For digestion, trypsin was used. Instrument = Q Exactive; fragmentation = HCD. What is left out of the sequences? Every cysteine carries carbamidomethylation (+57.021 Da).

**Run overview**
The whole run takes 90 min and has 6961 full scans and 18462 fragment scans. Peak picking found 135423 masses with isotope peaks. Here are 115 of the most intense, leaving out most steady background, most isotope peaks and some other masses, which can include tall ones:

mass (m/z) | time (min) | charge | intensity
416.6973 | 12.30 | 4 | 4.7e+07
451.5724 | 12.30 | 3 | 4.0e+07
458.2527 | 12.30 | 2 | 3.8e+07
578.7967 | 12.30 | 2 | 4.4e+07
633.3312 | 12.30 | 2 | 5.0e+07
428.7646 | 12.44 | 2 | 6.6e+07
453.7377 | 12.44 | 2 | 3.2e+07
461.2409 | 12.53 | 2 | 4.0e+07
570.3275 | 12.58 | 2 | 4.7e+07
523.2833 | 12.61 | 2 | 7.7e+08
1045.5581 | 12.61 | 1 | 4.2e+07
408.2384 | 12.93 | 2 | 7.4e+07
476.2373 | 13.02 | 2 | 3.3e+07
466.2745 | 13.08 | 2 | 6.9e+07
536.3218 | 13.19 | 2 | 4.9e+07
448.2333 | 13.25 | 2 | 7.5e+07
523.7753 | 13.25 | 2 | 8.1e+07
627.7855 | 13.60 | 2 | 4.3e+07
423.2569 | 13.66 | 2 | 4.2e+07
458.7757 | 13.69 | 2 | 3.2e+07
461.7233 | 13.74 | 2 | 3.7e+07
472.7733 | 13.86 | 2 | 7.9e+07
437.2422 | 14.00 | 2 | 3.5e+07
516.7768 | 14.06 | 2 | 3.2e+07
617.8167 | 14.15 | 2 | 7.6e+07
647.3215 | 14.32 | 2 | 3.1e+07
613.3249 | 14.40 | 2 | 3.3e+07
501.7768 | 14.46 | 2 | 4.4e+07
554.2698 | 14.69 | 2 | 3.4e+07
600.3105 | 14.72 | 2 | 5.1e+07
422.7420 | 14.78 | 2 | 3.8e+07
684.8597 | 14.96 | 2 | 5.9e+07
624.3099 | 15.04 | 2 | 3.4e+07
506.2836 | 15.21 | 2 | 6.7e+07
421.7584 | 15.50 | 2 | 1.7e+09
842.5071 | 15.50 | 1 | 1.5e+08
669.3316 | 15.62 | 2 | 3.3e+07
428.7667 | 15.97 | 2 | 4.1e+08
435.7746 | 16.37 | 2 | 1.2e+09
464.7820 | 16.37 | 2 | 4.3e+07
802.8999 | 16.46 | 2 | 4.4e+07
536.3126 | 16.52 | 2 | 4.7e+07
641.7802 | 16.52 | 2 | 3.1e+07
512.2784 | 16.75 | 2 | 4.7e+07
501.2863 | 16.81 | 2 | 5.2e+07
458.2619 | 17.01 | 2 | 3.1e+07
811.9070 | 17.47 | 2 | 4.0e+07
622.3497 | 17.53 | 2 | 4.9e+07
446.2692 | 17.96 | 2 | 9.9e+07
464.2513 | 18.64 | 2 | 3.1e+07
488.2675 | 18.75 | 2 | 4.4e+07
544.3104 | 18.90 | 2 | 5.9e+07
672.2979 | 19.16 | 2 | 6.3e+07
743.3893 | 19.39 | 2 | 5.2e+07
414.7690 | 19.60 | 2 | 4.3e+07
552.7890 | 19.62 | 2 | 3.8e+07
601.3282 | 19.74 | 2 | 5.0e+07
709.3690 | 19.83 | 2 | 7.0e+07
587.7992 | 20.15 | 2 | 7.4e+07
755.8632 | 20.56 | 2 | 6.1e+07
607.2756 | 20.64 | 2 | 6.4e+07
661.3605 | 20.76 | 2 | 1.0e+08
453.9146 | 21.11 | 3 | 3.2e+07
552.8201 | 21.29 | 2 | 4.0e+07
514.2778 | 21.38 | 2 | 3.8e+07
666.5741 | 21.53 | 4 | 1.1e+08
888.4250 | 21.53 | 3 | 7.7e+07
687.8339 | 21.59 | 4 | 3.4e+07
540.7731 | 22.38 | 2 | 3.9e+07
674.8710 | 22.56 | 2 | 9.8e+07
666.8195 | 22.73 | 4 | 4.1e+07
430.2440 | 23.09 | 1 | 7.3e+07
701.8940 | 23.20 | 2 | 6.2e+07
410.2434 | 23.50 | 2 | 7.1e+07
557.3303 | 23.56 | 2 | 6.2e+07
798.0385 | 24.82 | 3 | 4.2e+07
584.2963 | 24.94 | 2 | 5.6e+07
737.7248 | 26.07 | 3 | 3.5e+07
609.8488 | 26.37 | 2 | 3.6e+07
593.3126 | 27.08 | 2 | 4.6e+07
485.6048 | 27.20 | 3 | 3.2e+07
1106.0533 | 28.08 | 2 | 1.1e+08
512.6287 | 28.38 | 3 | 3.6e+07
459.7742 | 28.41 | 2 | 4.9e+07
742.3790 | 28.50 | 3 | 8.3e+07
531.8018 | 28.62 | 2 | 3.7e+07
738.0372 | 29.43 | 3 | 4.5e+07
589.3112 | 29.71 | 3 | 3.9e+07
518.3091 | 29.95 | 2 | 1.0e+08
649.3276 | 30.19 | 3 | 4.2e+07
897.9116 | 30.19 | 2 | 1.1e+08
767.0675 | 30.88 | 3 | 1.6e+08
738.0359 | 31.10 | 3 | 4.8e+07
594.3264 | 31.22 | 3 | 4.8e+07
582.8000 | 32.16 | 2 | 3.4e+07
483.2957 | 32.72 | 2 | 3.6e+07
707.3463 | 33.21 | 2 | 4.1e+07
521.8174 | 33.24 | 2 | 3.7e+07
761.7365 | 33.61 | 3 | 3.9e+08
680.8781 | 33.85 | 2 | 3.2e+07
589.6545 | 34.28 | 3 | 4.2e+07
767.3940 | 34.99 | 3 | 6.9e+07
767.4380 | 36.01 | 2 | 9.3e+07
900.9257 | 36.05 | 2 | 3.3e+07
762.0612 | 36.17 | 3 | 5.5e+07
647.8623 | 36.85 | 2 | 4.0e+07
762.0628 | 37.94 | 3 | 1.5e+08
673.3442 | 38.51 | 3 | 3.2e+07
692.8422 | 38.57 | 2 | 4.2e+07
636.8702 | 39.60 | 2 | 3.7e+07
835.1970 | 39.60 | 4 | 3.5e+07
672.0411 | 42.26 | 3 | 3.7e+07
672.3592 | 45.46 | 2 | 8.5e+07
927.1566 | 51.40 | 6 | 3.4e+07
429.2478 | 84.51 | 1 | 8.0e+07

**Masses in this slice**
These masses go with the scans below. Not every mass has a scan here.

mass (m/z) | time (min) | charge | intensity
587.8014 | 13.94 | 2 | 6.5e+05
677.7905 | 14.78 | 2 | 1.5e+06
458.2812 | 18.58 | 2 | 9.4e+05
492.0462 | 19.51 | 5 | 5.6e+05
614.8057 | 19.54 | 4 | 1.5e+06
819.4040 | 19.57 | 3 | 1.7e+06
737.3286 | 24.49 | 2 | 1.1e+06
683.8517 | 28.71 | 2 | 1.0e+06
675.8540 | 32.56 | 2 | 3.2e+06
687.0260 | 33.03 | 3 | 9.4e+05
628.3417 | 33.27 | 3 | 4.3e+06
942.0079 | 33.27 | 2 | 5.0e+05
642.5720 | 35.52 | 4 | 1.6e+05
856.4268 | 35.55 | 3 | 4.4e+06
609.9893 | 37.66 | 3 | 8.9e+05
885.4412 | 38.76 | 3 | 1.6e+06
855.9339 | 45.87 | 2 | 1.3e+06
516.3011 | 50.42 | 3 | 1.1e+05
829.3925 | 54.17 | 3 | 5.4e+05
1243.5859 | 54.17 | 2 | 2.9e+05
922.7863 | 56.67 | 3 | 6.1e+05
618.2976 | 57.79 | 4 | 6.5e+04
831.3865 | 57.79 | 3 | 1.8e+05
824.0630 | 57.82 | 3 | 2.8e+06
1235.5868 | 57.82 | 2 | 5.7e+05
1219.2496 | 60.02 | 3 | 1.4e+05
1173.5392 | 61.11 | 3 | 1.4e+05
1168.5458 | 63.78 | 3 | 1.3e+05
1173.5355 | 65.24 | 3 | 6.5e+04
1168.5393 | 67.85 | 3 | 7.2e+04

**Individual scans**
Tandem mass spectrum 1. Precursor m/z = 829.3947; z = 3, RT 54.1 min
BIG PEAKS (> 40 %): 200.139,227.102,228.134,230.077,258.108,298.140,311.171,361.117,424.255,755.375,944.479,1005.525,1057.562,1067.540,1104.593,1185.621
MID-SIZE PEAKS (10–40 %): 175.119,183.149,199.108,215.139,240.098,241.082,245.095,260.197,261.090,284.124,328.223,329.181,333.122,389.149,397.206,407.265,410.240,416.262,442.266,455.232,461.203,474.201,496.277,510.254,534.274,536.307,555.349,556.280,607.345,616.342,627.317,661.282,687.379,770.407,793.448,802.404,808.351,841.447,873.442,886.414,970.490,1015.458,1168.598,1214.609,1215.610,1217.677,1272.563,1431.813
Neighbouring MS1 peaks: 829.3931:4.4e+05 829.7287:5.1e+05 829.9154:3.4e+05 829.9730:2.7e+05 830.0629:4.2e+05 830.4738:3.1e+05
Annotated peaks: 199.108 -> b2+ | 260.197 -> y2+ | 298.140 -> internal PEA | 389.149 -> internal QME | 407.265 -> y3+ | 410.240 -> internal PIAQ | 455.232 -> internal PM(+15.99)PI | 461.203 -> internal PEAY | 534.274 -> y9++ | 536.307 -> y4+ | 556.280 -> b5+ | 607.345 -> y5+ | 627.317 -> b6+ | 661.282 -> internal PEAYAE | 755.375 -> b7+ | 770.407 -> y6+ | 841.447 -> y7+ | 886.414 -> b8+ | 970.490 -> y8+ | 1015.458 -> b9+ | 1067.540 -> y9+ | 1214.609 -> y10+ | 1215.610 -> y10+ iso1 | 1272.563 -> b11+
Interpretation: TPM(+15.99)PIAQMEQEFPEAYAEFLK, probability 99%

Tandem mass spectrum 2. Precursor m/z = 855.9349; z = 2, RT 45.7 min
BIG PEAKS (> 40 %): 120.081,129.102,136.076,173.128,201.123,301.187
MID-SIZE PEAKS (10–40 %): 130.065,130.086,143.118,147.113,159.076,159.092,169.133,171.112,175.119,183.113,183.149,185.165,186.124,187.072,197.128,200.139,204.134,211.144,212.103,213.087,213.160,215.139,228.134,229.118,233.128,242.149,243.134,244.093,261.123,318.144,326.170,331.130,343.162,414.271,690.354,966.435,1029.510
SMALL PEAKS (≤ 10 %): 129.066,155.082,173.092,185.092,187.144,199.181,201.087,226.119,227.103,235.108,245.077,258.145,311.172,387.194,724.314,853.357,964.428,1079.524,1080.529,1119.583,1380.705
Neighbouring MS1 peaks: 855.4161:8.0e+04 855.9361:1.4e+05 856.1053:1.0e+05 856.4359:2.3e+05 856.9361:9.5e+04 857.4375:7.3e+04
Annotated peaks: 120.081 -> imm F | 129.102 -> y1-H2O+ | 130.086 -> y1-NH3+ | 136.076 -> imm Y | 147.113 -> y1+ | 155.082 -> internal PG | 173.128 -> a2+ | 183.113 -> b2-H2O+ | 183.149 -> internal LP-CO | 186.124 -> y2-H2O+ | 201.123 -> b2+ | 204.134 -> y2+ | 211.144 -> internal LP | 215.139 -> internal EI-CO | 229.118 -> internal VE | 233.128 -> internal PY-CO | 243.134 -> internal EI | 261.123 -> internal PY | 301.187 -> y3+ | 318.144 -> internal PYG | 414.271 -> y4+ | 690.354 -> y12++ | 724.314 -> internal PYGCFV | 1119.583 -> y10+
Interpretation: SIMPYGCFVEILPGK, probability 99%

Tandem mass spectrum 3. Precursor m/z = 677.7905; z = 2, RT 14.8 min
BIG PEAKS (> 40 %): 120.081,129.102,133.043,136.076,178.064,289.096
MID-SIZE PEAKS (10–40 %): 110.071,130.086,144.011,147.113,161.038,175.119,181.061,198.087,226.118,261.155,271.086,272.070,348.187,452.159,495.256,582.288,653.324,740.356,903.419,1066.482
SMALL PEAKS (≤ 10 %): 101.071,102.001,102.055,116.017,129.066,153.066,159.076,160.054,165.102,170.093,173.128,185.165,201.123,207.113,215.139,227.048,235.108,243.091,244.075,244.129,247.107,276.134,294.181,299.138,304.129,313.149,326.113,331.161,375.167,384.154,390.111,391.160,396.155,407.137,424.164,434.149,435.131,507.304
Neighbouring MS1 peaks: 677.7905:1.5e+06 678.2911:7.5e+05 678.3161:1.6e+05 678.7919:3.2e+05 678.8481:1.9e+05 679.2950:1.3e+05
Annotated peaks: 101.071 -> imm Q | 120.081 -> imm F | 129.102 -> y1-H2O+ | 130.086 -> y1-NH3+ | 133.043 -> a1+ | 136.076 -> imm Y | 147.113 -> y1+ | 159.076 -> internal SA | 207.113 -> internal SF-CO | 235.108 -> internal SF | 244.129 -> y2-NH3+ | 261.155 -> y2+ | 271.086 -> b2-H2O+ | 272.070 -> b2-NH3+ | 289.096 -> b2+ | 331.161 -> y3-NH3+ | 348.187 -> y3+ | 424.164 -> a3+ | 434.149 -> b3-H2O+ | 435.131 -> b3-NH3+ | 452.159 -> b3+ | 495.256 -> y4+ | 582.288 -> y5+ | 653.324 -> y6+ | 740.356 -> y7+ | 903.419 -> y8+ | 1066.482 -> y9+
Interpretation: CQYYSASFSNK, probability 99%

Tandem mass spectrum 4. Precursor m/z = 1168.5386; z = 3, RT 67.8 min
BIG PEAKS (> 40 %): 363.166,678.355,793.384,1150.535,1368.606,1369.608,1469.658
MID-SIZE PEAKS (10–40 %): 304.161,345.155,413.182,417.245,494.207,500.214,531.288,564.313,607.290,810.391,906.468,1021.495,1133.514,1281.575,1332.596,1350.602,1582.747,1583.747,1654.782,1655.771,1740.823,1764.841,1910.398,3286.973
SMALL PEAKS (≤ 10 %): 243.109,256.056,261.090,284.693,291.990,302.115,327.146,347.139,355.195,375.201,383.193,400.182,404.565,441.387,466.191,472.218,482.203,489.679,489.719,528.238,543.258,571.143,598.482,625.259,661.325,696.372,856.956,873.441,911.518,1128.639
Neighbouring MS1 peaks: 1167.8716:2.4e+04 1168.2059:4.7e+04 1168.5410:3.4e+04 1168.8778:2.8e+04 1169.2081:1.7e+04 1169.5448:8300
Annotated peaks: 243.109 -> internal NQ | 261.090 -> internal ME | 304.161 -> y2+ | 345.155 -> b3-H2O+ | 347.139 -> internal SQM | 363.166 -> b3+ | 375.201 -> internal NFI | 400.182 -> internal NN(+0.98)GI | 413.182 -> internal PEW | 417.245 -> y3+ | 494.207 -> b4+ | 500.214 -> internal PEWS | 564.313 -> y4+ | 607.290 -> b5+ | 661.325 -> y5-NH3+ | 678.355 -> y5+ | 793.384 -> y6+ | 906.468 -> y7+ | 1021.495 -> y8+ | 1133.514 -> y9-NH3+ | 1150.535 -> y9+ | 1281.575 -> y10+ | 1332.596 -> b12-NH3+ | 1350.602 -> y11-H2O+ | 1368.606 -> y11+ | 1369.608 -> y11+ iso1 | 1469.658 -> y12+ | 1582.747 -> y13+ | 1583.747 -> y13+ iso1 | 1740.823 -> y15+
Interpretation: FSQMLTNN(+0.98)GINQPEWSALTSMEDIDNFIER via the M+2 peak, probability 65%; or FSQMLTN(+0.98)NGINQPEWSALTSMEDIDNFIER via the M+2 peak, probability 10%; or FSQMLTNNGIN(+0.98)QPEWSALTSMEDIDNFIER via the M+2 peak, probability 10%

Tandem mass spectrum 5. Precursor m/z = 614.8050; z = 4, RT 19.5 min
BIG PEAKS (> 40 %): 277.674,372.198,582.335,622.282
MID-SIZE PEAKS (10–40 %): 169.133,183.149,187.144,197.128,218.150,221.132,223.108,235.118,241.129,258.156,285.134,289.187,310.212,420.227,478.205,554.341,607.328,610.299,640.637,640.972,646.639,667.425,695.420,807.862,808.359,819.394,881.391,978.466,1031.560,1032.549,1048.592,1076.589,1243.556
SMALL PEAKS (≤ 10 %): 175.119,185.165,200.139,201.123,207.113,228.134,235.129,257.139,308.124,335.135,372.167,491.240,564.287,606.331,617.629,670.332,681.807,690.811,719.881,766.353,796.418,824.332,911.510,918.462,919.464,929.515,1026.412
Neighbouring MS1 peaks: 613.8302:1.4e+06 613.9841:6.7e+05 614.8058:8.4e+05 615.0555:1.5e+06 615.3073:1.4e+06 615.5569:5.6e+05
Annotated peaks: 200.139 -> y2-H2O+ | 201.123 -> y2-NH3+ | 218.150 -> y2+ | 235.118 -> internal HP | 235.129 -> b4++ | 241.129 -> b2-NH3+ | 257.139 -> internal FH-CO | 258.156 -> b2+ | 285.134 -> internal FH | 289.187 -> y3+ | 372.167 -> internal SFH | 372.198 -> b3+ | 420.227 -> y4+ | 478.205 -> internal PGAHD | 554.341 -> a5+ | 564.287 -> b15+++ | 582.335 -> b5+ | 606.331 -> y6+ | 607.328 -> b10++ | 610.299 -> precursor-H2O++++ | 617.629 -> b16+++ | 622.282 -> y12++ | 646.639 -> b17+++ | 667.425 -> a6+ | 681.807 -> y13-H2O++ | 690.811 -> y13++ | 695.420 -> b6+ | 719.881 -> b13++ | 766.353 -> y7+ | 807.862 -> y15++ | 808.359 -> y15++ iso1 | 881.391 -> y8+ | 911.510 -> b8-H2O+ | 929.515 -> b8+ | 1048.592 -> a9+ | 1076.589 -> b9+ | 1243.556 -> y12+
Interpretation: TRNPIIFSFHPGAHDCSVMAAK, probability 99%

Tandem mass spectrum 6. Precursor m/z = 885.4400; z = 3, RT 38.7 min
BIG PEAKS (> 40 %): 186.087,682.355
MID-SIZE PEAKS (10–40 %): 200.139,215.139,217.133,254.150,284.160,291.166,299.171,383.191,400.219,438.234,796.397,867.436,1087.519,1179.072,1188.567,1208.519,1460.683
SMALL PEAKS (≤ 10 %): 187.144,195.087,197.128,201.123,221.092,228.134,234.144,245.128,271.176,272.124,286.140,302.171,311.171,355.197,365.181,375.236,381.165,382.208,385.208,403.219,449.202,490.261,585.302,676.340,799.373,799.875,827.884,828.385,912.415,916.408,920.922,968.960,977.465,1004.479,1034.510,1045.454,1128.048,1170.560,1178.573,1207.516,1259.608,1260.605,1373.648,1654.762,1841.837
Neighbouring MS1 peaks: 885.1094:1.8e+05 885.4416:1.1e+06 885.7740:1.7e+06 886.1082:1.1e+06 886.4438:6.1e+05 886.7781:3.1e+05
Annotated peaks: 271.176 -> a3+ | 299.171 -> b3+ | 375.236 -> y3+ | 490.261 -> y4+ | 676.340 -> y5+ | 1004.479 -> y8+
Interpretation: QLGIHVATPVFDGANENDVWDTVR via the M+1 peak, probability 55%; or QLGIHVATPVFDGAN(+0.98)ENDVWDTVR, probability 5%

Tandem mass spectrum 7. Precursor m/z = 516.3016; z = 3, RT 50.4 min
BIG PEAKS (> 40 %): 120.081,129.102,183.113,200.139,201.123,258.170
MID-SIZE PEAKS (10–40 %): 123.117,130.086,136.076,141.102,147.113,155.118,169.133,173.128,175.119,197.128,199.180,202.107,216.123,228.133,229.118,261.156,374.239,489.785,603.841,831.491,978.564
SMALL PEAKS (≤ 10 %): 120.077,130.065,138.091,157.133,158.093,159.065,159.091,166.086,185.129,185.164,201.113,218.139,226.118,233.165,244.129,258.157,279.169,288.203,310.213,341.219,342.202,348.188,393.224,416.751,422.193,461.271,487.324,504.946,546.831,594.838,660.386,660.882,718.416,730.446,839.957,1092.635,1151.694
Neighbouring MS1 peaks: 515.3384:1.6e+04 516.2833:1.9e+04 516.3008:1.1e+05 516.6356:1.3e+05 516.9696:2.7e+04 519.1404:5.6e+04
Annotated peaks: 120.081 -> imm F | 129.102 -> y1-H2O+ | 130.086 -> y1-NH3+ | 147.113 -> y1+ | 200.139 -> a2+ | 228.133 -> b2+ | 244.129 -> y2-NH3+ | 261.156 -> y2+ | 341.219 -> b3+ | 342.202 -> internal LLD | 374.239 -> y3+ | 487.324 -> y4+ | 489.785 -> y8++ | 594.838 -> y10-H2O++ | 603.841 -> y10++ | 660.386 -> y11++ | 660.882 -> y11++ iso1 | 730.446 -> y6+ | 831.491 -> y7+ | 978.564 -> y8+
Interpretation: NLLDIFTDKLLNK, probability 99%

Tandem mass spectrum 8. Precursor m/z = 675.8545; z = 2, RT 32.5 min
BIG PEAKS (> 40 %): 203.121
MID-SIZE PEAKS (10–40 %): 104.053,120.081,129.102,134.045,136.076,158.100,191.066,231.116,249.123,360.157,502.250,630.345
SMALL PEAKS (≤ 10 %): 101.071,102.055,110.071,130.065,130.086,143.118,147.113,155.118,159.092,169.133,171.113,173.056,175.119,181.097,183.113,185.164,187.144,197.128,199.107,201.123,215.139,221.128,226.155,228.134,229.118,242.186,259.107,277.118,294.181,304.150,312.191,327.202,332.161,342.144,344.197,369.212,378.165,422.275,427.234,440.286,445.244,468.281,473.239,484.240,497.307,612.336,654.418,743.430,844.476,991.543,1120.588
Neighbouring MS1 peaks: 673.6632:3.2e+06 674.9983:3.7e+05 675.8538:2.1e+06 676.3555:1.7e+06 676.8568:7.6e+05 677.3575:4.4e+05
Annotated peaks: 102.055 -> imm E | 104.053 -> imm M | 120.081 -> imm F | 134.045 -> y1+ | 143.118 -> internal IG-CO | 171.113 -> internal IG | 173.056 -> y2-H2O+ | 181.097 -> internal PT-H2O | 187.144 -> internal TI-CO | 191.066 -> y2+ | 197.128 -> internal TI-H2O | 199.107 -> internal PT | 201.123 -> internal VE-CO | 203.121 -> a2+ | 215.139 -> internal TI | 221.128 -> internal FT-CO | 226.155 -> internal KP | 229.118 -> internal VE | 231.116 -> b2+ | 242.186 -> internal IK | 249.123 -> internal FT | 259.107 -> internal EF-H2O | 277.118 -> internal EF | 294.181 -> internal PTI-H2O | 304.150 -> y3+ | 312.191 -> internal PTI | 327.202 -> internal KPT | 332.161 -> a3+ | 342.144 -> b3-H2O+ | 360.157 -> b3+ | 369.212 -> internal PTIG | 378.165 -> internal EFT | 440.286 -> internal TIKP | 484.240 -> y5-H2O+ | 502.250 -> y5+ | 612.336 -> y6-H2O+ | 630.345 -> y6+ | 743.430 -> y7+ | 844.476 -> y8+ | 991.543 -> y9+ | 1120.588 -> y10+
Interpretation: MVEFTIKPTIGD, probability 99%

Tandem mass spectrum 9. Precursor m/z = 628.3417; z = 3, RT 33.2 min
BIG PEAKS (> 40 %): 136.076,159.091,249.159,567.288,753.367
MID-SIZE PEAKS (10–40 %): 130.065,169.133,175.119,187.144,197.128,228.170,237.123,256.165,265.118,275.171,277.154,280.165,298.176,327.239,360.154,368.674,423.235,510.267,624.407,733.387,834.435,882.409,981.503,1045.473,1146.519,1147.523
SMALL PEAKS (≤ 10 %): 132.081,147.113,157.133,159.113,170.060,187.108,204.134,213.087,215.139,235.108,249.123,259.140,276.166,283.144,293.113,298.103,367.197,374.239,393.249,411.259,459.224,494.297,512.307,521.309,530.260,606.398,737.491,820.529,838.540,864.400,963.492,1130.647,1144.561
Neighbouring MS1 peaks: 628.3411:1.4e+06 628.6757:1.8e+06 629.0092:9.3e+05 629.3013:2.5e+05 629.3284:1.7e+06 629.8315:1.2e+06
Annotated peaks: 136.076 -> imm Y | 159.091 -> imm W | 169.133 -> internal VP-CO | 175.119 -> y1+ | 187.144 -> internal TI-CO | 197.128 -> internal VP | 204.134 -> b4-NH3++ | 215.139 -> internal TI | 228.170 -> b2+ | 235.108 -> internal SF | 237.123 -> internal TY-CO | 249.123 -> internal FT | 259.140 -> y2-NH3+ | 265.118 -> internal TY | 276.166 -> y2+ | 280.165 -> internal PVT-H2O | 293.113 -> internal YE | 298.176 -> internal PVT | 327.239 -> b3+ | 368.674 -> y6-NH3++ | 411.259 -> b8-NH3++ | 423.235 -> y3+ | 510.267 -> y4+ | 512.307 -> internal PVTIT | 567.288 -> y5+ | 606.398 -> b6-H2O+ | 624.407 -> b6+ | 737.491 -> b7+ | 753.367 -> y6+ | 820.529 -> b8-H2O+ | 838.540 -> b8+ | 864.400 -> y7-H2O+ | 882.409 -> y7+ | 1045.473 -> y8+ | 1130.647 -> b10+ | 1146.519 -> y9+ | 1147.523 -> y9+ iso1
Interpretation: VKVPVTITYEWGSFTR, probability 99%
Probable co-eluting peptide: IYFTPDFVAGK, 2+, precursor 629.33. Ions: 147.113 -> y1+ | 275.171 -> y3+ | 277.154 -> b2+ | 374.239 -> y4+ | 521.309 -> y5+ | 733.387 -> y7+ | 834.435 -> y8+ | 981.503 -> y9+ | 1144.561 -> y10+

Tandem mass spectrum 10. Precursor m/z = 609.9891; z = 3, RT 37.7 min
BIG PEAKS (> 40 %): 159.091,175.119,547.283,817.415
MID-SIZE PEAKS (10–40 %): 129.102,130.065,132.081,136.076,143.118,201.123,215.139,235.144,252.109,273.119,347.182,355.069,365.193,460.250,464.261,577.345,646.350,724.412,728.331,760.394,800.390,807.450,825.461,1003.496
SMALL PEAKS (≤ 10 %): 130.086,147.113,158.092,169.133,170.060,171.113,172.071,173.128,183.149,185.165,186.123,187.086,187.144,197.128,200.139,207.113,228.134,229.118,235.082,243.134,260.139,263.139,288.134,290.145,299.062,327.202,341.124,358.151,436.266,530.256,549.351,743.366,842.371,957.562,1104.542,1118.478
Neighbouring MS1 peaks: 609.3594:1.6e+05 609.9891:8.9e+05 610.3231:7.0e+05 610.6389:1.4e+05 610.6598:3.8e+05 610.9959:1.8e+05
Annotated peaks: 143.118 -> internal GI-CO | 158.092 -> y1-NH3+ | 159.091 -> imm W | 171.113 -> internal GI | 172.071 -> internal GN | 175.119 -> y1+ | 200.139 -> internal NL-CO | 201.123 -> internal ID-CO | 228.134 -> internal NL | 229.118 -> internal ID | 235.082 -> b2-NH3+ | 252.109 -> b2+ | 260.139 -> internal TW-CO | 273.119 -> y2-NH3+ | 288.134 -> internal TW | 290.145 -> y2+ | 327.202 -> internal NLV | 347.182 -> b3-H2O+ | 358.151 -> internal WGN | 365.193 -> b3+ | 436.266 -> a4+ | 460.250 -> y4+ | 464.261 -> b4+ | 530.256 -> y5-NH3+ | 547.283 -> y5+ | 549.351 -> a5+ | 577.345 -> b5+ | 646.350 -> y6+ | 724.412 -> b6+ | 743.366 -> y7-NH3+ | 760.394 -> y7+ | 800.390 -> y8-NH3+ | 807.450 -> b7-H2O+ | 817.415 -> y8+ | 825.461 -> b7+ | 1003.496 -> y9+ | 1104.542 -> y10+
Interpretation: HNLVLFTWGNVSGIDR, probability 99%

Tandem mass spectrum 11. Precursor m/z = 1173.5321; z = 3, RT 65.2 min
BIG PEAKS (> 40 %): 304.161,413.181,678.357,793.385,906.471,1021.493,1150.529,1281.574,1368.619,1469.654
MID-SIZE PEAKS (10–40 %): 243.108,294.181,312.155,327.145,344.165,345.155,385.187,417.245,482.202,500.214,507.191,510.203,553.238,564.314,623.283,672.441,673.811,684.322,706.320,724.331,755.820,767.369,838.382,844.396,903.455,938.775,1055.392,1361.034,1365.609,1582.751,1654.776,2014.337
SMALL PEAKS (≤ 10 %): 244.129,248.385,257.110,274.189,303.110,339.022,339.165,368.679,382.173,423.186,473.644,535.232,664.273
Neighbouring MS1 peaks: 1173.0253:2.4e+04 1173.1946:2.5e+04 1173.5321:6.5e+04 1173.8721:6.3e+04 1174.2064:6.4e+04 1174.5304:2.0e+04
Annotated peaks: 243.108 -> internal NQ | 304.161 -> y2+ | 345.155 -> b3-H2O+ | 413.181 -> internal PEW | 417.245 -> y3+ | 500.214 -> internal PEWS | 510.203 -> b4+ | 564.314 -> y4+ | 623.283 -> b5+ | 678.357 -> y5+ | 706.320 -> b6-H2O+ | 724.331 -> b6+ | 793.385 -> y6+ | 838.382 -> b7+ | 906.471 -> y7+ | 1021.493 -> y8+ | 1150.529 -> y9+ | 1281.574 -> y10+ | 1365.609 -> b12+ | 1368.619 -> y11+ | 1469.654 -> y12+ | 1582.751 -> y13+
Interpretation: FSQM(+15.99)LTNN(+0.98)GINQPEWSALTSMEDIDNFIER via the M+1 peak, probability 65%; or FSQM(+15.99)LTNNGIN(+0.98)QPEWSALTSMEDIDNFIER via the M+1 peak, probability 15%

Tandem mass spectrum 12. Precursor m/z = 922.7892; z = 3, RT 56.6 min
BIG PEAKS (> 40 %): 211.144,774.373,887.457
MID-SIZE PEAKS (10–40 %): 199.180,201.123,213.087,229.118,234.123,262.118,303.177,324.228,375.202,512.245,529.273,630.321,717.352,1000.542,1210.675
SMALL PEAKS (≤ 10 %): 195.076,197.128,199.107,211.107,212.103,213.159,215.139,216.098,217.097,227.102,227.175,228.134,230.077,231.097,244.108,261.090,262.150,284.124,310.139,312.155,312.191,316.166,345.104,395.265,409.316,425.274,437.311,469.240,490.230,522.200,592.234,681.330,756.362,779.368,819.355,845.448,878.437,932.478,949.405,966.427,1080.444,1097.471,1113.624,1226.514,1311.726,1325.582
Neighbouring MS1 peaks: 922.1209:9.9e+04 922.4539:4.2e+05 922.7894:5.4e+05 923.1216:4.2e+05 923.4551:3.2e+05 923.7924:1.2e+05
Annotated peaks: 199.107 -> internal TP | 199.180 -> internal IL-CO | 201.123 -> internal LD-CO | 211.144 -> internal PI | 213.087 -> internal ET-H2O | 216.098 -> internal SQ | 227.102 -> internal PE | 227.175 -> internal IL | 229.118 -> internal LD | 231.097 -> internal ET | 234.123 -> a2+ | 244.108 -> b2-H2O+ | 261.090 -> internal ME | 262.118 -> b2+ | 284.124 -> internal PEG | 303.177 -> y3+ | 312.191 -> internal TPI | 324.228 -> internal PIL | 375.202 -> b3+ | 425.274 -> internal TPIL | 437.311 -> internal PILI | 490.230 -> b4+ | 512.245 -> y5-NH3+ | 522.200 -> internal NFME | 529.273 -> y5+ | 630.321 -> y6+ | 717.352 -> y7+ | 756.362 -> y8-H2O+ | 774.373 -> y8+ | 819.355 -> b7+ | 887.457 -> y9+ | 949.405 -> b8-NH3+ | 966.427 -> b8+ | 1000.542 -> y10+ | 1080.444 -> b9-NH3+ | 1097.471 -> b9+ | 1113.624 -> y11+ | 1210.675 -> y12+ | 1226.514 -> b10+ | 1311.726 -> y13+ | 1325.582 -> b11+
Interpretation: NFLDSQNFMEVETPILIGSTPEGAR via the M+1 peak, probability 99%

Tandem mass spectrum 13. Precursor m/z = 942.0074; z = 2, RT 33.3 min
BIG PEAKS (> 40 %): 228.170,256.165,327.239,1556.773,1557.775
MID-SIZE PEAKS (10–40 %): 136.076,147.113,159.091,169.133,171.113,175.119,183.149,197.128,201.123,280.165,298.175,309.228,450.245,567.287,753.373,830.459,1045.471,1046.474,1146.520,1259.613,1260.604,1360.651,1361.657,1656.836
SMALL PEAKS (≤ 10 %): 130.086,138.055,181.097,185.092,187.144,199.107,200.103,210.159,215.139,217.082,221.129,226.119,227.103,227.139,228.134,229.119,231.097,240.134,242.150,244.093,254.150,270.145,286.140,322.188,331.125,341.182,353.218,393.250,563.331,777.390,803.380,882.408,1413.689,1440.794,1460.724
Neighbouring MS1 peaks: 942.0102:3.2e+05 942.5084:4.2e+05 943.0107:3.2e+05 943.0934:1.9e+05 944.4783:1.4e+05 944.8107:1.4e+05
The same neutral mass as scan 9, at another charge and at about the same time. Shared peaks include scan 9's b2+, b3+, y1+, y5+, y6+, y7+, y8+ and y9+.
Annotated peaks: 136.076 -> imm Y | 159.091 -> imm W | 175.119 -> y1+ | 210.159 -> b2-H2O+ | 228.170 -> b2+ | 280.165 -> internal PVT-H2O | 298.175 -> internal PVT | 309.228 -> b3-H2O+ | 327.239 -> b3+ | 567.287 -> y5+ | 753.373 -> y6+ | 882.408 -> y7+ | 1045.471 -> y8+ | 1046.474 -> y8+ iso1 | 1146.520 -> y9+ | 1259.613 -> y10+ | 1360.651 -> y11+ | 1361.657 -> y11+ iso1 | 1556.773 -> y13+ | 1557.775 -> y13+ iso1
Interpretation: VKVPVTITYEWGSFTR, probability 99%

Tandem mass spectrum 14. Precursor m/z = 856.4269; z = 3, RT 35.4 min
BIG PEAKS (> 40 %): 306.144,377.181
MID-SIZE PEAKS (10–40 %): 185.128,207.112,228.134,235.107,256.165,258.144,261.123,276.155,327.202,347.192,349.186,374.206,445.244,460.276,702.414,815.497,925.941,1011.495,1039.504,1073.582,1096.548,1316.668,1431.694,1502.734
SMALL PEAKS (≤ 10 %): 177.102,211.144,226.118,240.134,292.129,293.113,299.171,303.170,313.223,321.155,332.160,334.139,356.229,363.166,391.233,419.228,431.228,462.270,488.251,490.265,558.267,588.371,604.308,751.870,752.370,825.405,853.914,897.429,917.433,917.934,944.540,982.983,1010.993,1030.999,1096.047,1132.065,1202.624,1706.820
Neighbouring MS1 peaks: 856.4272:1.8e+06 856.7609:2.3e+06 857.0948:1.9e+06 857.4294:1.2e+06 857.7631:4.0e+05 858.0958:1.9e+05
Annotated peaks: 185.128 -> internal AL | 207.112 -> internal AY-CO | 228.134 -> internal LN | 235.107 -> internal AY | 258.144 -> y2-H2O+ | 276.155 -> y2+ | 292.129 -> internal SGF | 299.171 -> internal ALGG | 306.144 -> b3+ | 313.223 -> internal KLA | 334.139 -> internal FAD | 347.192 -> y3+ | 349.186 -> a4+ | 356.229 -> internal LNK | 363.166 -> internal SGFA | 377.181 -> b4+ | 419.228 -> internal AYAL | 460.276 -> y4+ | 462.270 -> a5+ | 490.265 -> b5+ | 588.371 -> y5+ | 604.308 -> b7+ | 702.414 -> y6+ | 751.870 -> y13++ | 752.370 -> y13++ iso1 | 815.497 -> y7+ | 825.405 -> y14++ | 853.914 -> y15++ | 897.429 -> y16++ | 917.433 -> y17-NH3++ | 917.934 -> y17-NH3++ iso1 | 925.941 -> y17++ | 944.540 -> y8+ | 1010.993 -> y19++ | 1011.495 -> y19++ iso1 | 1030.999 -> y20-NH3++ | 1039.504 -> y20++ | 1073.582 -> y9+ | 1096.047 -> y21++ | 1096.548 -> y21++ iso1 | 1202.624 -> y10+ | 1316.668 -> y11+ | 1431.694 -> y12+ | 1502.734 -> y13+ | 1706.820 -> y15+
Interpretation: AAYALGGLGSGFADNEEELNKLAEK, probability 98%

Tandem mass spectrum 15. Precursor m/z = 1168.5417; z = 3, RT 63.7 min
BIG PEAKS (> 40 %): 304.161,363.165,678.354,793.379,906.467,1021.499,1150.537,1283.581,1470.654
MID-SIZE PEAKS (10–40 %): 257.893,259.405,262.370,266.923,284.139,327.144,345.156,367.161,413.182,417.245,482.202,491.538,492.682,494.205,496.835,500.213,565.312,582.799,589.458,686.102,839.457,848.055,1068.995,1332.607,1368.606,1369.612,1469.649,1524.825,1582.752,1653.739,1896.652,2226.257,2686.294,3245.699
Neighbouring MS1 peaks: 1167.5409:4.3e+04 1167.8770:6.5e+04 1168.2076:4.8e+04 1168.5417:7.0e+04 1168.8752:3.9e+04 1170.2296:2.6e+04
Annotated peaks: 304.161 -> y2+ | 345.156 -> b3-H2O+ | 363.165 -> b3+ | 413.182 -> internal PEW | 417.245 -> y3+ | 494.205 -> b4+ | 500.213 -> internal PEWS | 678.354 -> y5+ | 793.379 -> y6+ | 906.467 -> y7+ | 1021.499 -> y8+ | 1150.537 -> y9+ | 1368.606 -> y11+ | 1369.612 -> y11+ iso1 | 1469.649 -> y12+ | 1470.654 -> y12+ iso1 | 1582.752 -> y13+
Interpretation: FSQMLTNN(+0.98)GINQPEWSALTSMEDIDNFIER via the M+2 peak, probability 55%; or FSQMLTNNGIN(+0.98)QPEWSALTSMEDIDNFIER via the M+2 peak, probability 15%; or FSQMLTN(+0.98)NGINQPEWSALTSMEDIDNFIER via the M+2 peak, probability 10%; or FSQMLTNNGINQPEWSALTSMEDIDNFIER via the M+3 peak, probability 5%

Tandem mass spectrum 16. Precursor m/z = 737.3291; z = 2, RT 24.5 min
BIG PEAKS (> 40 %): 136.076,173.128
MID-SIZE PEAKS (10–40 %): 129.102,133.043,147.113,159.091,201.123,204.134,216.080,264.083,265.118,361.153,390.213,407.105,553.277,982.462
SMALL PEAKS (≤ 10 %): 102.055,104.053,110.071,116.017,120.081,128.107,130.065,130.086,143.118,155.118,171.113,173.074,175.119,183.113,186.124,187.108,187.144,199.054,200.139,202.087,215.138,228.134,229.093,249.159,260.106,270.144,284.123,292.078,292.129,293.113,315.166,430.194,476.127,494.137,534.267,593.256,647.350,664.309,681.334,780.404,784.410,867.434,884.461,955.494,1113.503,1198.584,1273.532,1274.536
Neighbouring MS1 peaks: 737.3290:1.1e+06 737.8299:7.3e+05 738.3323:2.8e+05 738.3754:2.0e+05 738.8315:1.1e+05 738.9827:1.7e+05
Annotated peaks: 104.053 -> imm M | 129.102 -> y1-H2O+ | 130.086 -> y1-NH3+ | 133.043 -> imm C(cam) | 136.076 -> imm Y | 147.113 -> y1+ | 159.091 -> imm W | 173.128 -> a2+ | 183.113 -> b2-H2O+ | 186.124 -> y2-H2O+ | 187.108 -> y2-NH3+ | 200.139 -> internal VQ-CO | 201.123 -> b2+ | 204.134 -> y2+ | 228.134 -> internal VQ | 260.106 -> internal VC | 264.083 -> internal CM-CO | 292.078 -> internal CM | 292.129 -> internal QY | 315.166 -> internal SVQ | 361.153 -> b3+ | 390.213 -> y3+ | 407.105 -> internal CMD | 430.194 -> internal DSVQ | 494.137 -> internal CMDS | 553.277 -> y4+ | 664.309 -> y5-NH3+ | 681.334 -> y5+ | 780.404 -> y6+ | 867.434 -> y7+ | 982.462 -> y8+ | 1113.503 -> y9+ | 1273.532 -> y10+ | 1274.536 -> y10+ iso1
Interpretation: TVCMDSVQYWGK, probability 99%

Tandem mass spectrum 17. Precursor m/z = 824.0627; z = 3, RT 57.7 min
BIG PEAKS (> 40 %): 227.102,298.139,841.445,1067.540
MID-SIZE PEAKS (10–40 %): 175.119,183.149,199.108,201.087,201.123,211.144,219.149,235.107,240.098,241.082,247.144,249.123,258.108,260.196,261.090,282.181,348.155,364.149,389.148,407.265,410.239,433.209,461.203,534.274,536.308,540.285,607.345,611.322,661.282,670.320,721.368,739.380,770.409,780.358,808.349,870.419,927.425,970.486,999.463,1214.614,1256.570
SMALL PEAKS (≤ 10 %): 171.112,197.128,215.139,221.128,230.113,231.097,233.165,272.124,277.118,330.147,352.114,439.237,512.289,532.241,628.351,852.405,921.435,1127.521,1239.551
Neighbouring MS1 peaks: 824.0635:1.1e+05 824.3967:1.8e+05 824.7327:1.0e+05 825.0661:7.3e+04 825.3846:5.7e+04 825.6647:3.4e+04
Against scan 1, the neutral mass is about 16.00 Da lighter. Recurring here: scan 1's y4+, y5+, y6+, y7+, y8+, y9+, y9++ and y10+. Shifted by that mass: that scan's b5+ to 540.285, b6+ to 611.322, b7+ to 739.380, b8+ to 870.419, b9+ to 999.463.
Annotated peaks: 171.112 -> a2+ | 183.149 -> internal PI-CO | 199.108 -> b2+ | 201.087 -> internal EA | 211.144 -> internal PI | 227.102 -> internal PE | 230.113 -> internal EQ-CO | 235.107 -> internal AY | 240.098 -> internal EQ-H2O | 249.123 -> internal EF-CO | 258.108 -> internal EQ | 260.196 -> y2+ | 261.090 -> internal ME | 277.118 -> internal EF | 282.181 -> internal PIA | 298.139 -> internal PEA | 330.147 -> b3+ | 348.155 -> internal AEF | 364.149 -> internal EAY | 389.148 -> internal QME | 407.265 -> y3+ | 410.239 -> internal PIAQ | 439.237 -> internal PMPI | 461.203 -> internal PEAY | 512.289 -> a5+ | 532.241 -> internal PEAYA | 534.274 -> y9++ | 536.308 -> y4+ | 540.285 -> b5+ | 607.345 -> y5+ | 611.322 -> b6+ | 661.282 -> internal PEAYAE | 670.320 -> internal PIAQME | 721.368 -> b7-H2O+ | 739.380 -> b7+ | 770.409 -> y6+ | 841.445 -> y7+ | 852.405 -> b8-H2O+ | 870.419 -> b8+ | 970.486 -> y8+ | 999.463 -> b9+ | 1067.540 -> y9+ | 1127.521 -> b10+ | 1214.614 -> y10+ | 1256.570 -> b11+
Interpretation: TPMPIAQMEQEFPEAYAEFLK, probability 99%

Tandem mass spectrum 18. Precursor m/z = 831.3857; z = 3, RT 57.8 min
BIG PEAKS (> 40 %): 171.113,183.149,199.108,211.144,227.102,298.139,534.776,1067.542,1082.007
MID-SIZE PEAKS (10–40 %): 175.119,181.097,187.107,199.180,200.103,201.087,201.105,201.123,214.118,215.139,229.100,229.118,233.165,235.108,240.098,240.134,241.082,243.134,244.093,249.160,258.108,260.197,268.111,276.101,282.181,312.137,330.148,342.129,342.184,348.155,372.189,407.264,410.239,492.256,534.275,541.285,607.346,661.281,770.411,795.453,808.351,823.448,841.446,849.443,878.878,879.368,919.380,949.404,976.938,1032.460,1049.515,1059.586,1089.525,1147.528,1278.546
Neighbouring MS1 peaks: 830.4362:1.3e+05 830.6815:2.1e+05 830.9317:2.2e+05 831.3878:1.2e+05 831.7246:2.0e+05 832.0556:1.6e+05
Relative to scan 17, this peptide measures about 21.97 Da heavier. The peaks in common include that scan's b3+, y2+, y3+, y5+, y6+, y7+, y9+ and y9++. Moved by the same mass: that scan's b11+ to 1278.546.
Annotated peaks: 171.113 -> a2+ | 181.097 -> b2-H2O+ | 199.108 -> b2+ | 260.197 -> y2+ | 282.181 -> internal PIA | 298.139 -> internal PEA | 312.137 -> b3-H2O+ | 330.148 -> b3+ | 342.184 -> internal MPI | 348.155 -> internal AEF | 407.264 -> y3+ | 410.239 -> internal PIAQ | 534.275 -> y9++ | 534.776 -> y9++ iso1 | 607.346 -> y5+ | 661.281 -> internal PEAYAE | 770.411 -> y6+ | 841.446 -> y7+ | 976.938 -> y16++ | 1067.542 -> y9+ | 1082.007 -> y18++ | 1147.528 -> y19++ | 1278.546 -> b11+
Interpretation: TPMPIAQMEQEFPEAYAEFLK and a sodium ion in place of a proton (+21.982 Da), position not fixed by the fragments, probability 90%

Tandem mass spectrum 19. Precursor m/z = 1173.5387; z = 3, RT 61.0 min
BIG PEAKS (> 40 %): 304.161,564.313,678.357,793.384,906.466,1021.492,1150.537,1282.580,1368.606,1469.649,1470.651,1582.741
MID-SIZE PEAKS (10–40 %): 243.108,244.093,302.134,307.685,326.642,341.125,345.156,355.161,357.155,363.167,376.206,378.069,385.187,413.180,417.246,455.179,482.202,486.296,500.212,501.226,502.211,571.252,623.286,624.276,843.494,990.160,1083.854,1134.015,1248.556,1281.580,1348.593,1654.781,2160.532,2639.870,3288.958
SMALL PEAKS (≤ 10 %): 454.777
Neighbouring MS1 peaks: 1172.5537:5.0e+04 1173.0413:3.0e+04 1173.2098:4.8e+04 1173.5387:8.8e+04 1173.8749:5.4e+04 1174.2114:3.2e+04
Annotated peaks: 243.108 -> internal NQ | 304.161 -> y2+ | 345.156 -> b3-H2O+ | 355.161 -> internal QPE | 363.167 -> b3+ | 413.180 -> internal PEW | 417.246 -> y3+ | 500.212 -> internal PEWS | 564.313 -> y4+ | 571.252 -> internal PEWSA | 623.286 -> b5+ | 678.357 -> y5+ | 793.384 -> y6+ | 906.466 -> y7+ | 1021.492 -> y8+ | 1150.537 -> y9+ | 1281.580 -> y10+ | 1282.580 -> y10+ iso1 | 1348.593 -> b12-NH3+ | 1368.606 -> y11+ | 1469.649 -> y12+ | 1470.651 -> y12+ iso1 | 1582.741 -> y13+
Interpretation: FSQM(+15.99)LTNN(+0.98)GINQPEWSALTSMEDIDNFIER via the M+1 peak, probability 60%; or FSQM(+15.99)LTN(+0.98)NGINQPEWSALTSMEDIDNFIER via the M+1 peak, probability 10%; or FSQM(+15.99)LTNNGIN(+0.98)QPEWSALTSMEDIDNFIER via the M+1 peak, probability 10%; or FSQM(+15.99)LTNNGINQPEWSALTSMEDIDNFIER via the M+2 peak, probability 5%

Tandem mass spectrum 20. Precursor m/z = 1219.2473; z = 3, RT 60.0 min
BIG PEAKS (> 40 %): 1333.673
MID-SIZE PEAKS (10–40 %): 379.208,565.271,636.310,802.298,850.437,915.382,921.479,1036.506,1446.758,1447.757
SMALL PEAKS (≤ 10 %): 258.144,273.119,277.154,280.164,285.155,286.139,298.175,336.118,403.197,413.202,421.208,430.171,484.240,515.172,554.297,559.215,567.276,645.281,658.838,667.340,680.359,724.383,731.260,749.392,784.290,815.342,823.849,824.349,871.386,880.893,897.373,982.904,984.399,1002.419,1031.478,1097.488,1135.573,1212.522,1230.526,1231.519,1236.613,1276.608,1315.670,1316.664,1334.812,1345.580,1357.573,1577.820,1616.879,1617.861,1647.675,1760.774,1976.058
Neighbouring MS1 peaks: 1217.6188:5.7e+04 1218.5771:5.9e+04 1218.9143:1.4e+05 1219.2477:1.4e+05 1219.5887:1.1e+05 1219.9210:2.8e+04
Annotated peaks: 277.154 -> internal IY | 280.164 -> internal PTV-H2O | 286.139 -> internal LDG | 298.175 -> internal PTV | 336.118 -> internal YDG | 379.208 -> y3+ | 413.202 -> internal PTVD | 430.171 -> b3+ | 484.240 -> internal PTVDA | 559.215 -> b4+ | 565.271 -> y5+ | 636.310 -> y6+ | 667.340 -> y13++ | 731.260 -> b6+ | 749.392 -> y7+ | 784.290 -> b7-H2O+ | 802.298 -> b7+ | 815.342 -> b16-H2O++ | 824.349 -> b16++ | 850.437 -> y8+ | 880.893 -> b17++ | 897.373 -> b8-H2O+ | 915.382 -> b8+ | 921.479 -> y9+ | 984.399 -> b9-H2O+ | 1002.419 -> b9+ | 1036.506 -> y10+ | 1097.488 -> b10-H2O+ | 1135.573 -> y11+ | 1212.522 -> b11-H2O+ | 1230.526 -> b11+ | 1236.613 -> y12+ | 1315.670 -> y13-H2O+ | 1316.664 -> y13-H2O+ iso1 | 1333.673 -> y13+ | 1446.758 -> y14+ | 1447.757 -> y14+ iso1 | 1616.879 -> y16+ | 1647.675 -> b16+ | 1760.774 -> b17+
Interpretation: EYHEGDAISLDGSTGN(+0.98)IYDGIIPTVDATIAGEFGR via the M+1 peak, probability 85%

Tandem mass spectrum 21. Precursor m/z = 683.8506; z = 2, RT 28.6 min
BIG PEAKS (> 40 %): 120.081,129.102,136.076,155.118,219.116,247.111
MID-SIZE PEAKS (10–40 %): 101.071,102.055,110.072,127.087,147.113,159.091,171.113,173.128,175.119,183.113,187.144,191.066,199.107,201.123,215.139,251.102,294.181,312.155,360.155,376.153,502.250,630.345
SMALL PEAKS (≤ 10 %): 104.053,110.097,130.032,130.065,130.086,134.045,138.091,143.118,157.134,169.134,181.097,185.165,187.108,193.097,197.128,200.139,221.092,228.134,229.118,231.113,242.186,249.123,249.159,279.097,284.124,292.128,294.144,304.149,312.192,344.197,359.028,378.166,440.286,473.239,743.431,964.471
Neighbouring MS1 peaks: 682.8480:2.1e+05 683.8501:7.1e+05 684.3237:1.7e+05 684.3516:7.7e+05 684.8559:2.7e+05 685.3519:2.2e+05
Compared with scan 8, this peptide measures about 15.99 Da heavier. The peaks in common include scan 8's y1+, y2+, y3+, y5+, y6+ and y7+. Shifted by that mass: that scan's b2+ to 247.111, b3+ to 376.153.
Annotated peaks: 102.055 -> imm E | 104.053 -> imm M | 120.081 -> imm F | 134.045 -> y1+ | 183.113 -> b2-CH4SO+ | 191.066 -> y2+ | 219.116 -> a2+ | 247.111 -> b2+ | 294.181 -> internal PTI-H2O | 304.149 -> y3+ | 312.155 -> b3-CH4SO+ | 312.192 -> internal PTI | 360.155 -> internal EFT-H2O | 376.153 -> b3+ | 378.166 -> internal EFT | 440.286 -> internal TIKP | 473.239 -> b8-NH3++ | 502.250 -> y5+ | 630.345 -> y6+ | 743.431 -> y7+
Interpretation: M(+15.99)VEFTIKPTIGD, probability 99%

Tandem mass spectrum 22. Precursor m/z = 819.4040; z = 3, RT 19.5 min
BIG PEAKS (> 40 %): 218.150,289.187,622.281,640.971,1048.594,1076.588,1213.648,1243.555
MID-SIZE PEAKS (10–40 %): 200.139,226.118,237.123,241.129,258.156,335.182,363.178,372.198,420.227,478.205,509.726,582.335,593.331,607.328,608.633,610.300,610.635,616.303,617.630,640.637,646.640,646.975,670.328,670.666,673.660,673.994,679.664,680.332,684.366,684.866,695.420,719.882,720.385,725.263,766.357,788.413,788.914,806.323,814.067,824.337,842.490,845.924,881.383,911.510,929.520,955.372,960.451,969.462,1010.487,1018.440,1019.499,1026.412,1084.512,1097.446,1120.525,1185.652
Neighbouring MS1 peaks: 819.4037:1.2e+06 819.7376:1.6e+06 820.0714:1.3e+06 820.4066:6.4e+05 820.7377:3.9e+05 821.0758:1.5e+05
The same neutral mass as scan 5, in a different charge state and at about the same time. The peaks in common include scan 5's b13++, y2+, y3+, y4+, y7+, y8+, y12+ and y12++.
Annotated peaks: 200.139 -> y2-H2O+ | 218.150 -> y2+ | 226.118 -> internal PGA | 241.129 -> b2-NH3+ | 258.156 -> b2+ | 289.187 -> y3+ | 363.178 -> internal HPGA | 372.198 -> b3+ | 420.227 -> y4+ | 478.205 -> internal PGAHD | 509.726 -> y9++ | 582.335 -> b5+ | 607.328 -> b10++ | 622.281 -> y12++ | 684.366 -> b12++ | 684.866 -> b12++ iso1 | 695.420 -> b6+ | 719.882 -> b13++ | 720.385 -> b13++ iso1 | 766.357 -> y7+ | 788.413 -> b14++ | 788.914 -> b14++ iso1 | 842.490 -> b7+ | 845.924 -> b15++ | 881.383 -> y8+ | 911.510 -> b8-H2O+ | 929.520 -> b8+ | 960.451 -> b17-H2O++ | 969.462 -> b17++ | 1010.487 -> b18-NH3++ | 1018.440 -> y9+ | 1048.594 -> a9+ | 1076.588 -> b9+ | 1084.512 -> b19++ | 1185.652 -> a10+ | 1213.648 -> b10+ | 1243.555 -> y12+
Interpretation: TRNPIIFSFHPGAHDCSVMAAK, probability 99%

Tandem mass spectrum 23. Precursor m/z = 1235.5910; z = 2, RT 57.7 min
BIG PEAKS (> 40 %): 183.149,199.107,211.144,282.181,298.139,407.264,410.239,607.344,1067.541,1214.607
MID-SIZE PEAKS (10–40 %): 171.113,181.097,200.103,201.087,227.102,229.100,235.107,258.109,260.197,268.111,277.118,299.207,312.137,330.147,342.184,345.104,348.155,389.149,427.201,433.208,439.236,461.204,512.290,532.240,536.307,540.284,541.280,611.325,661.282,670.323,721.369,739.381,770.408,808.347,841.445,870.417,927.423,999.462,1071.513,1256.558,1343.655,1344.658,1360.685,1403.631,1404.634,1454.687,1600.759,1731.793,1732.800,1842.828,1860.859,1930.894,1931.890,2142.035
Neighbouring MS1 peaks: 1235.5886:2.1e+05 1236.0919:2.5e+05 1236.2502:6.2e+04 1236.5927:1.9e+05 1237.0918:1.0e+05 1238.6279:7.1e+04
The same neutral mass as scan 17, in a different charge state and at about the same time. The peaks in common include that scan's y2+, y3+, y4+, y5+, y6+, y7+, y9+ and y10+.
Annotated peaks: 171.113 -> a2+ | 181.097 -> b2-H2O+ | 183.149 -> internal PI-CO | 199.107 -> b2+ | 200.103 -> internal AQ | 201.087 -> internal EA | 211.144 -> internal PI | 227.102 -> internal PE | 229.100 -> internal PM | 235.107 -> internal AY | 258.109 -> internal EQ | 260.197 -> y2+ | 277.118 -> internal EF | 282.181 -> internal PIA | 298.139 -> internal PEA | 312.137 -> b3-H2O+ | 330.147 -> b3+ | 342.184 -> internal MPI | 348.155 -> internal AEF | 389.149 -> internal QME | 407.264 -> y3+ | 410.239 -> internal PIAQ | 427.201 -> b4+ | 439.236 -> internal PMPI | 461.204 -> internal PEAY | 512.290 -> a5+ | 532.240 -> internal PEAYA | 536.307 -> y4+ | 540.284 -> b5+ | 541.280 -> internal PIAQM | 607.344 -> y5+ | 611.325 -> b6+ | 661.282 -> internal PEAYAE | 670.323 -> internal PIAQME | 721.369 -> b7-H2O+ | 739.381 -> b7+ | 770.408 -> y6+ | 841.445 -> y7+ | 870.417 -> b8+ | 999.462 -> b9+ | 1067.541 -> y9+ | 1214.607 -> y10+ | 1256.558 -> b11+ | 1343.655 -> y11+ | 1344.658 -> y11+ iso1 | 1403.631 -> b12+ | 1404.634 -> b12+ iso1 | 1454.687 -> y12-NH3+ | 1600.759 -> y13+ | 1731.793 -> y14+ | 1842.828 -> y15-NH3+ | 1930.894 -> y16+ | 1931.890 -> y16+ iso1
Interpretation: TPMPIAQMEQEFPEAYAEFLK, probability 99%

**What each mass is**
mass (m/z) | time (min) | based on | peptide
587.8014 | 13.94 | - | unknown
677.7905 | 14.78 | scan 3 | CQYYSASFSNK
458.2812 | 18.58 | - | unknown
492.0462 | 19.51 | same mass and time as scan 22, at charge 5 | TRNPIIFSFHPGAHDCSVMAAK
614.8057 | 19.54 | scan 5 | TRNPIIFSFHPGAHDCSVMAAK
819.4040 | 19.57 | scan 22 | TRNPIIFSFHPGAHDCSVMAAK
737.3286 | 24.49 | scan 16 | TVCMDSVQYWGK
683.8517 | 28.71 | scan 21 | M(+15.99)VEFTIKPTIGD
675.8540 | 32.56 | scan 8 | MVEFTIKPTIGD
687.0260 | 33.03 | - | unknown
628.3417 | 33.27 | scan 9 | VKVPVTITYEWGSFTR
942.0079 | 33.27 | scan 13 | VKVPVTITYEWGSFTR
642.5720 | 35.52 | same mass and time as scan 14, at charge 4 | AAYALGGLGSGFADNEEELNKLAEK
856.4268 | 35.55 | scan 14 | AAYALGGLGSGFADNEEELNKLAEK
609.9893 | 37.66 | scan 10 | HNLVLFTWGNVSGIDR
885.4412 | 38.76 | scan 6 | QLGIHVATPVFDGANENDVWDTVR via the M+1 peak (uncertain)
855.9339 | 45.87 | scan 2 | SIMPYGCFVEILPGK
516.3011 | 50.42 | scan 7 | NLLDIFTDKLLNK
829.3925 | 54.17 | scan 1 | TPM(+15.99)PIAQMEQEFPEAYAEFLK
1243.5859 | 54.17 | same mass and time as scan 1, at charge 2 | TPM(+15.99)PIAQMEQEFPEAYAEFLK
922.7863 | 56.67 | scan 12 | NFLDSQNFMEVETPILIGSTPEGAR via the M+1 peak
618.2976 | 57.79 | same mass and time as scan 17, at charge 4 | TPMPIAQMEQEFPEAYAEFLK
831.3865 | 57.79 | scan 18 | TPMPIAQMEQEFPEAYAEFLK with a sodium ion in place of a proton (+21.982 Da); the site is not settled
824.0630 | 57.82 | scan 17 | TPMPIAQMEQEFPEAYAEFLK
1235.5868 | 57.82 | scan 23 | TPMPIAQMEQEFPEAYAEFLK
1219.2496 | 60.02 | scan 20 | EYHEGDAISLDGSTGN(+0.98)IYDGIIPTVDATIAGEFGR via the M+1 peak
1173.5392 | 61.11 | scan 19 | FSQM(+15.99)LTNN(+0.98)GINQPEWSALTSMEDIDNFIER via the M+1 peak (uncertain)
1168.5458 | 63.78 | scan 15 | FSQMLTNN(+0.98)GINQPEWSALTSMEDIDNFIER via the M+2 peak (uncertain)
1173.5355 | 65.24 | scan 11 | FSQM(+15.99)LTNN(+0.98)GINQPEWSALTSMEDIDNFIER via the M+1 peak (uncertain)
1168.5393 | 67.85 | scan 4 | FSQMLTNN(+0.98)GINQPEWSALTSMEDIDNFIER via the M+2 peak (uncertain)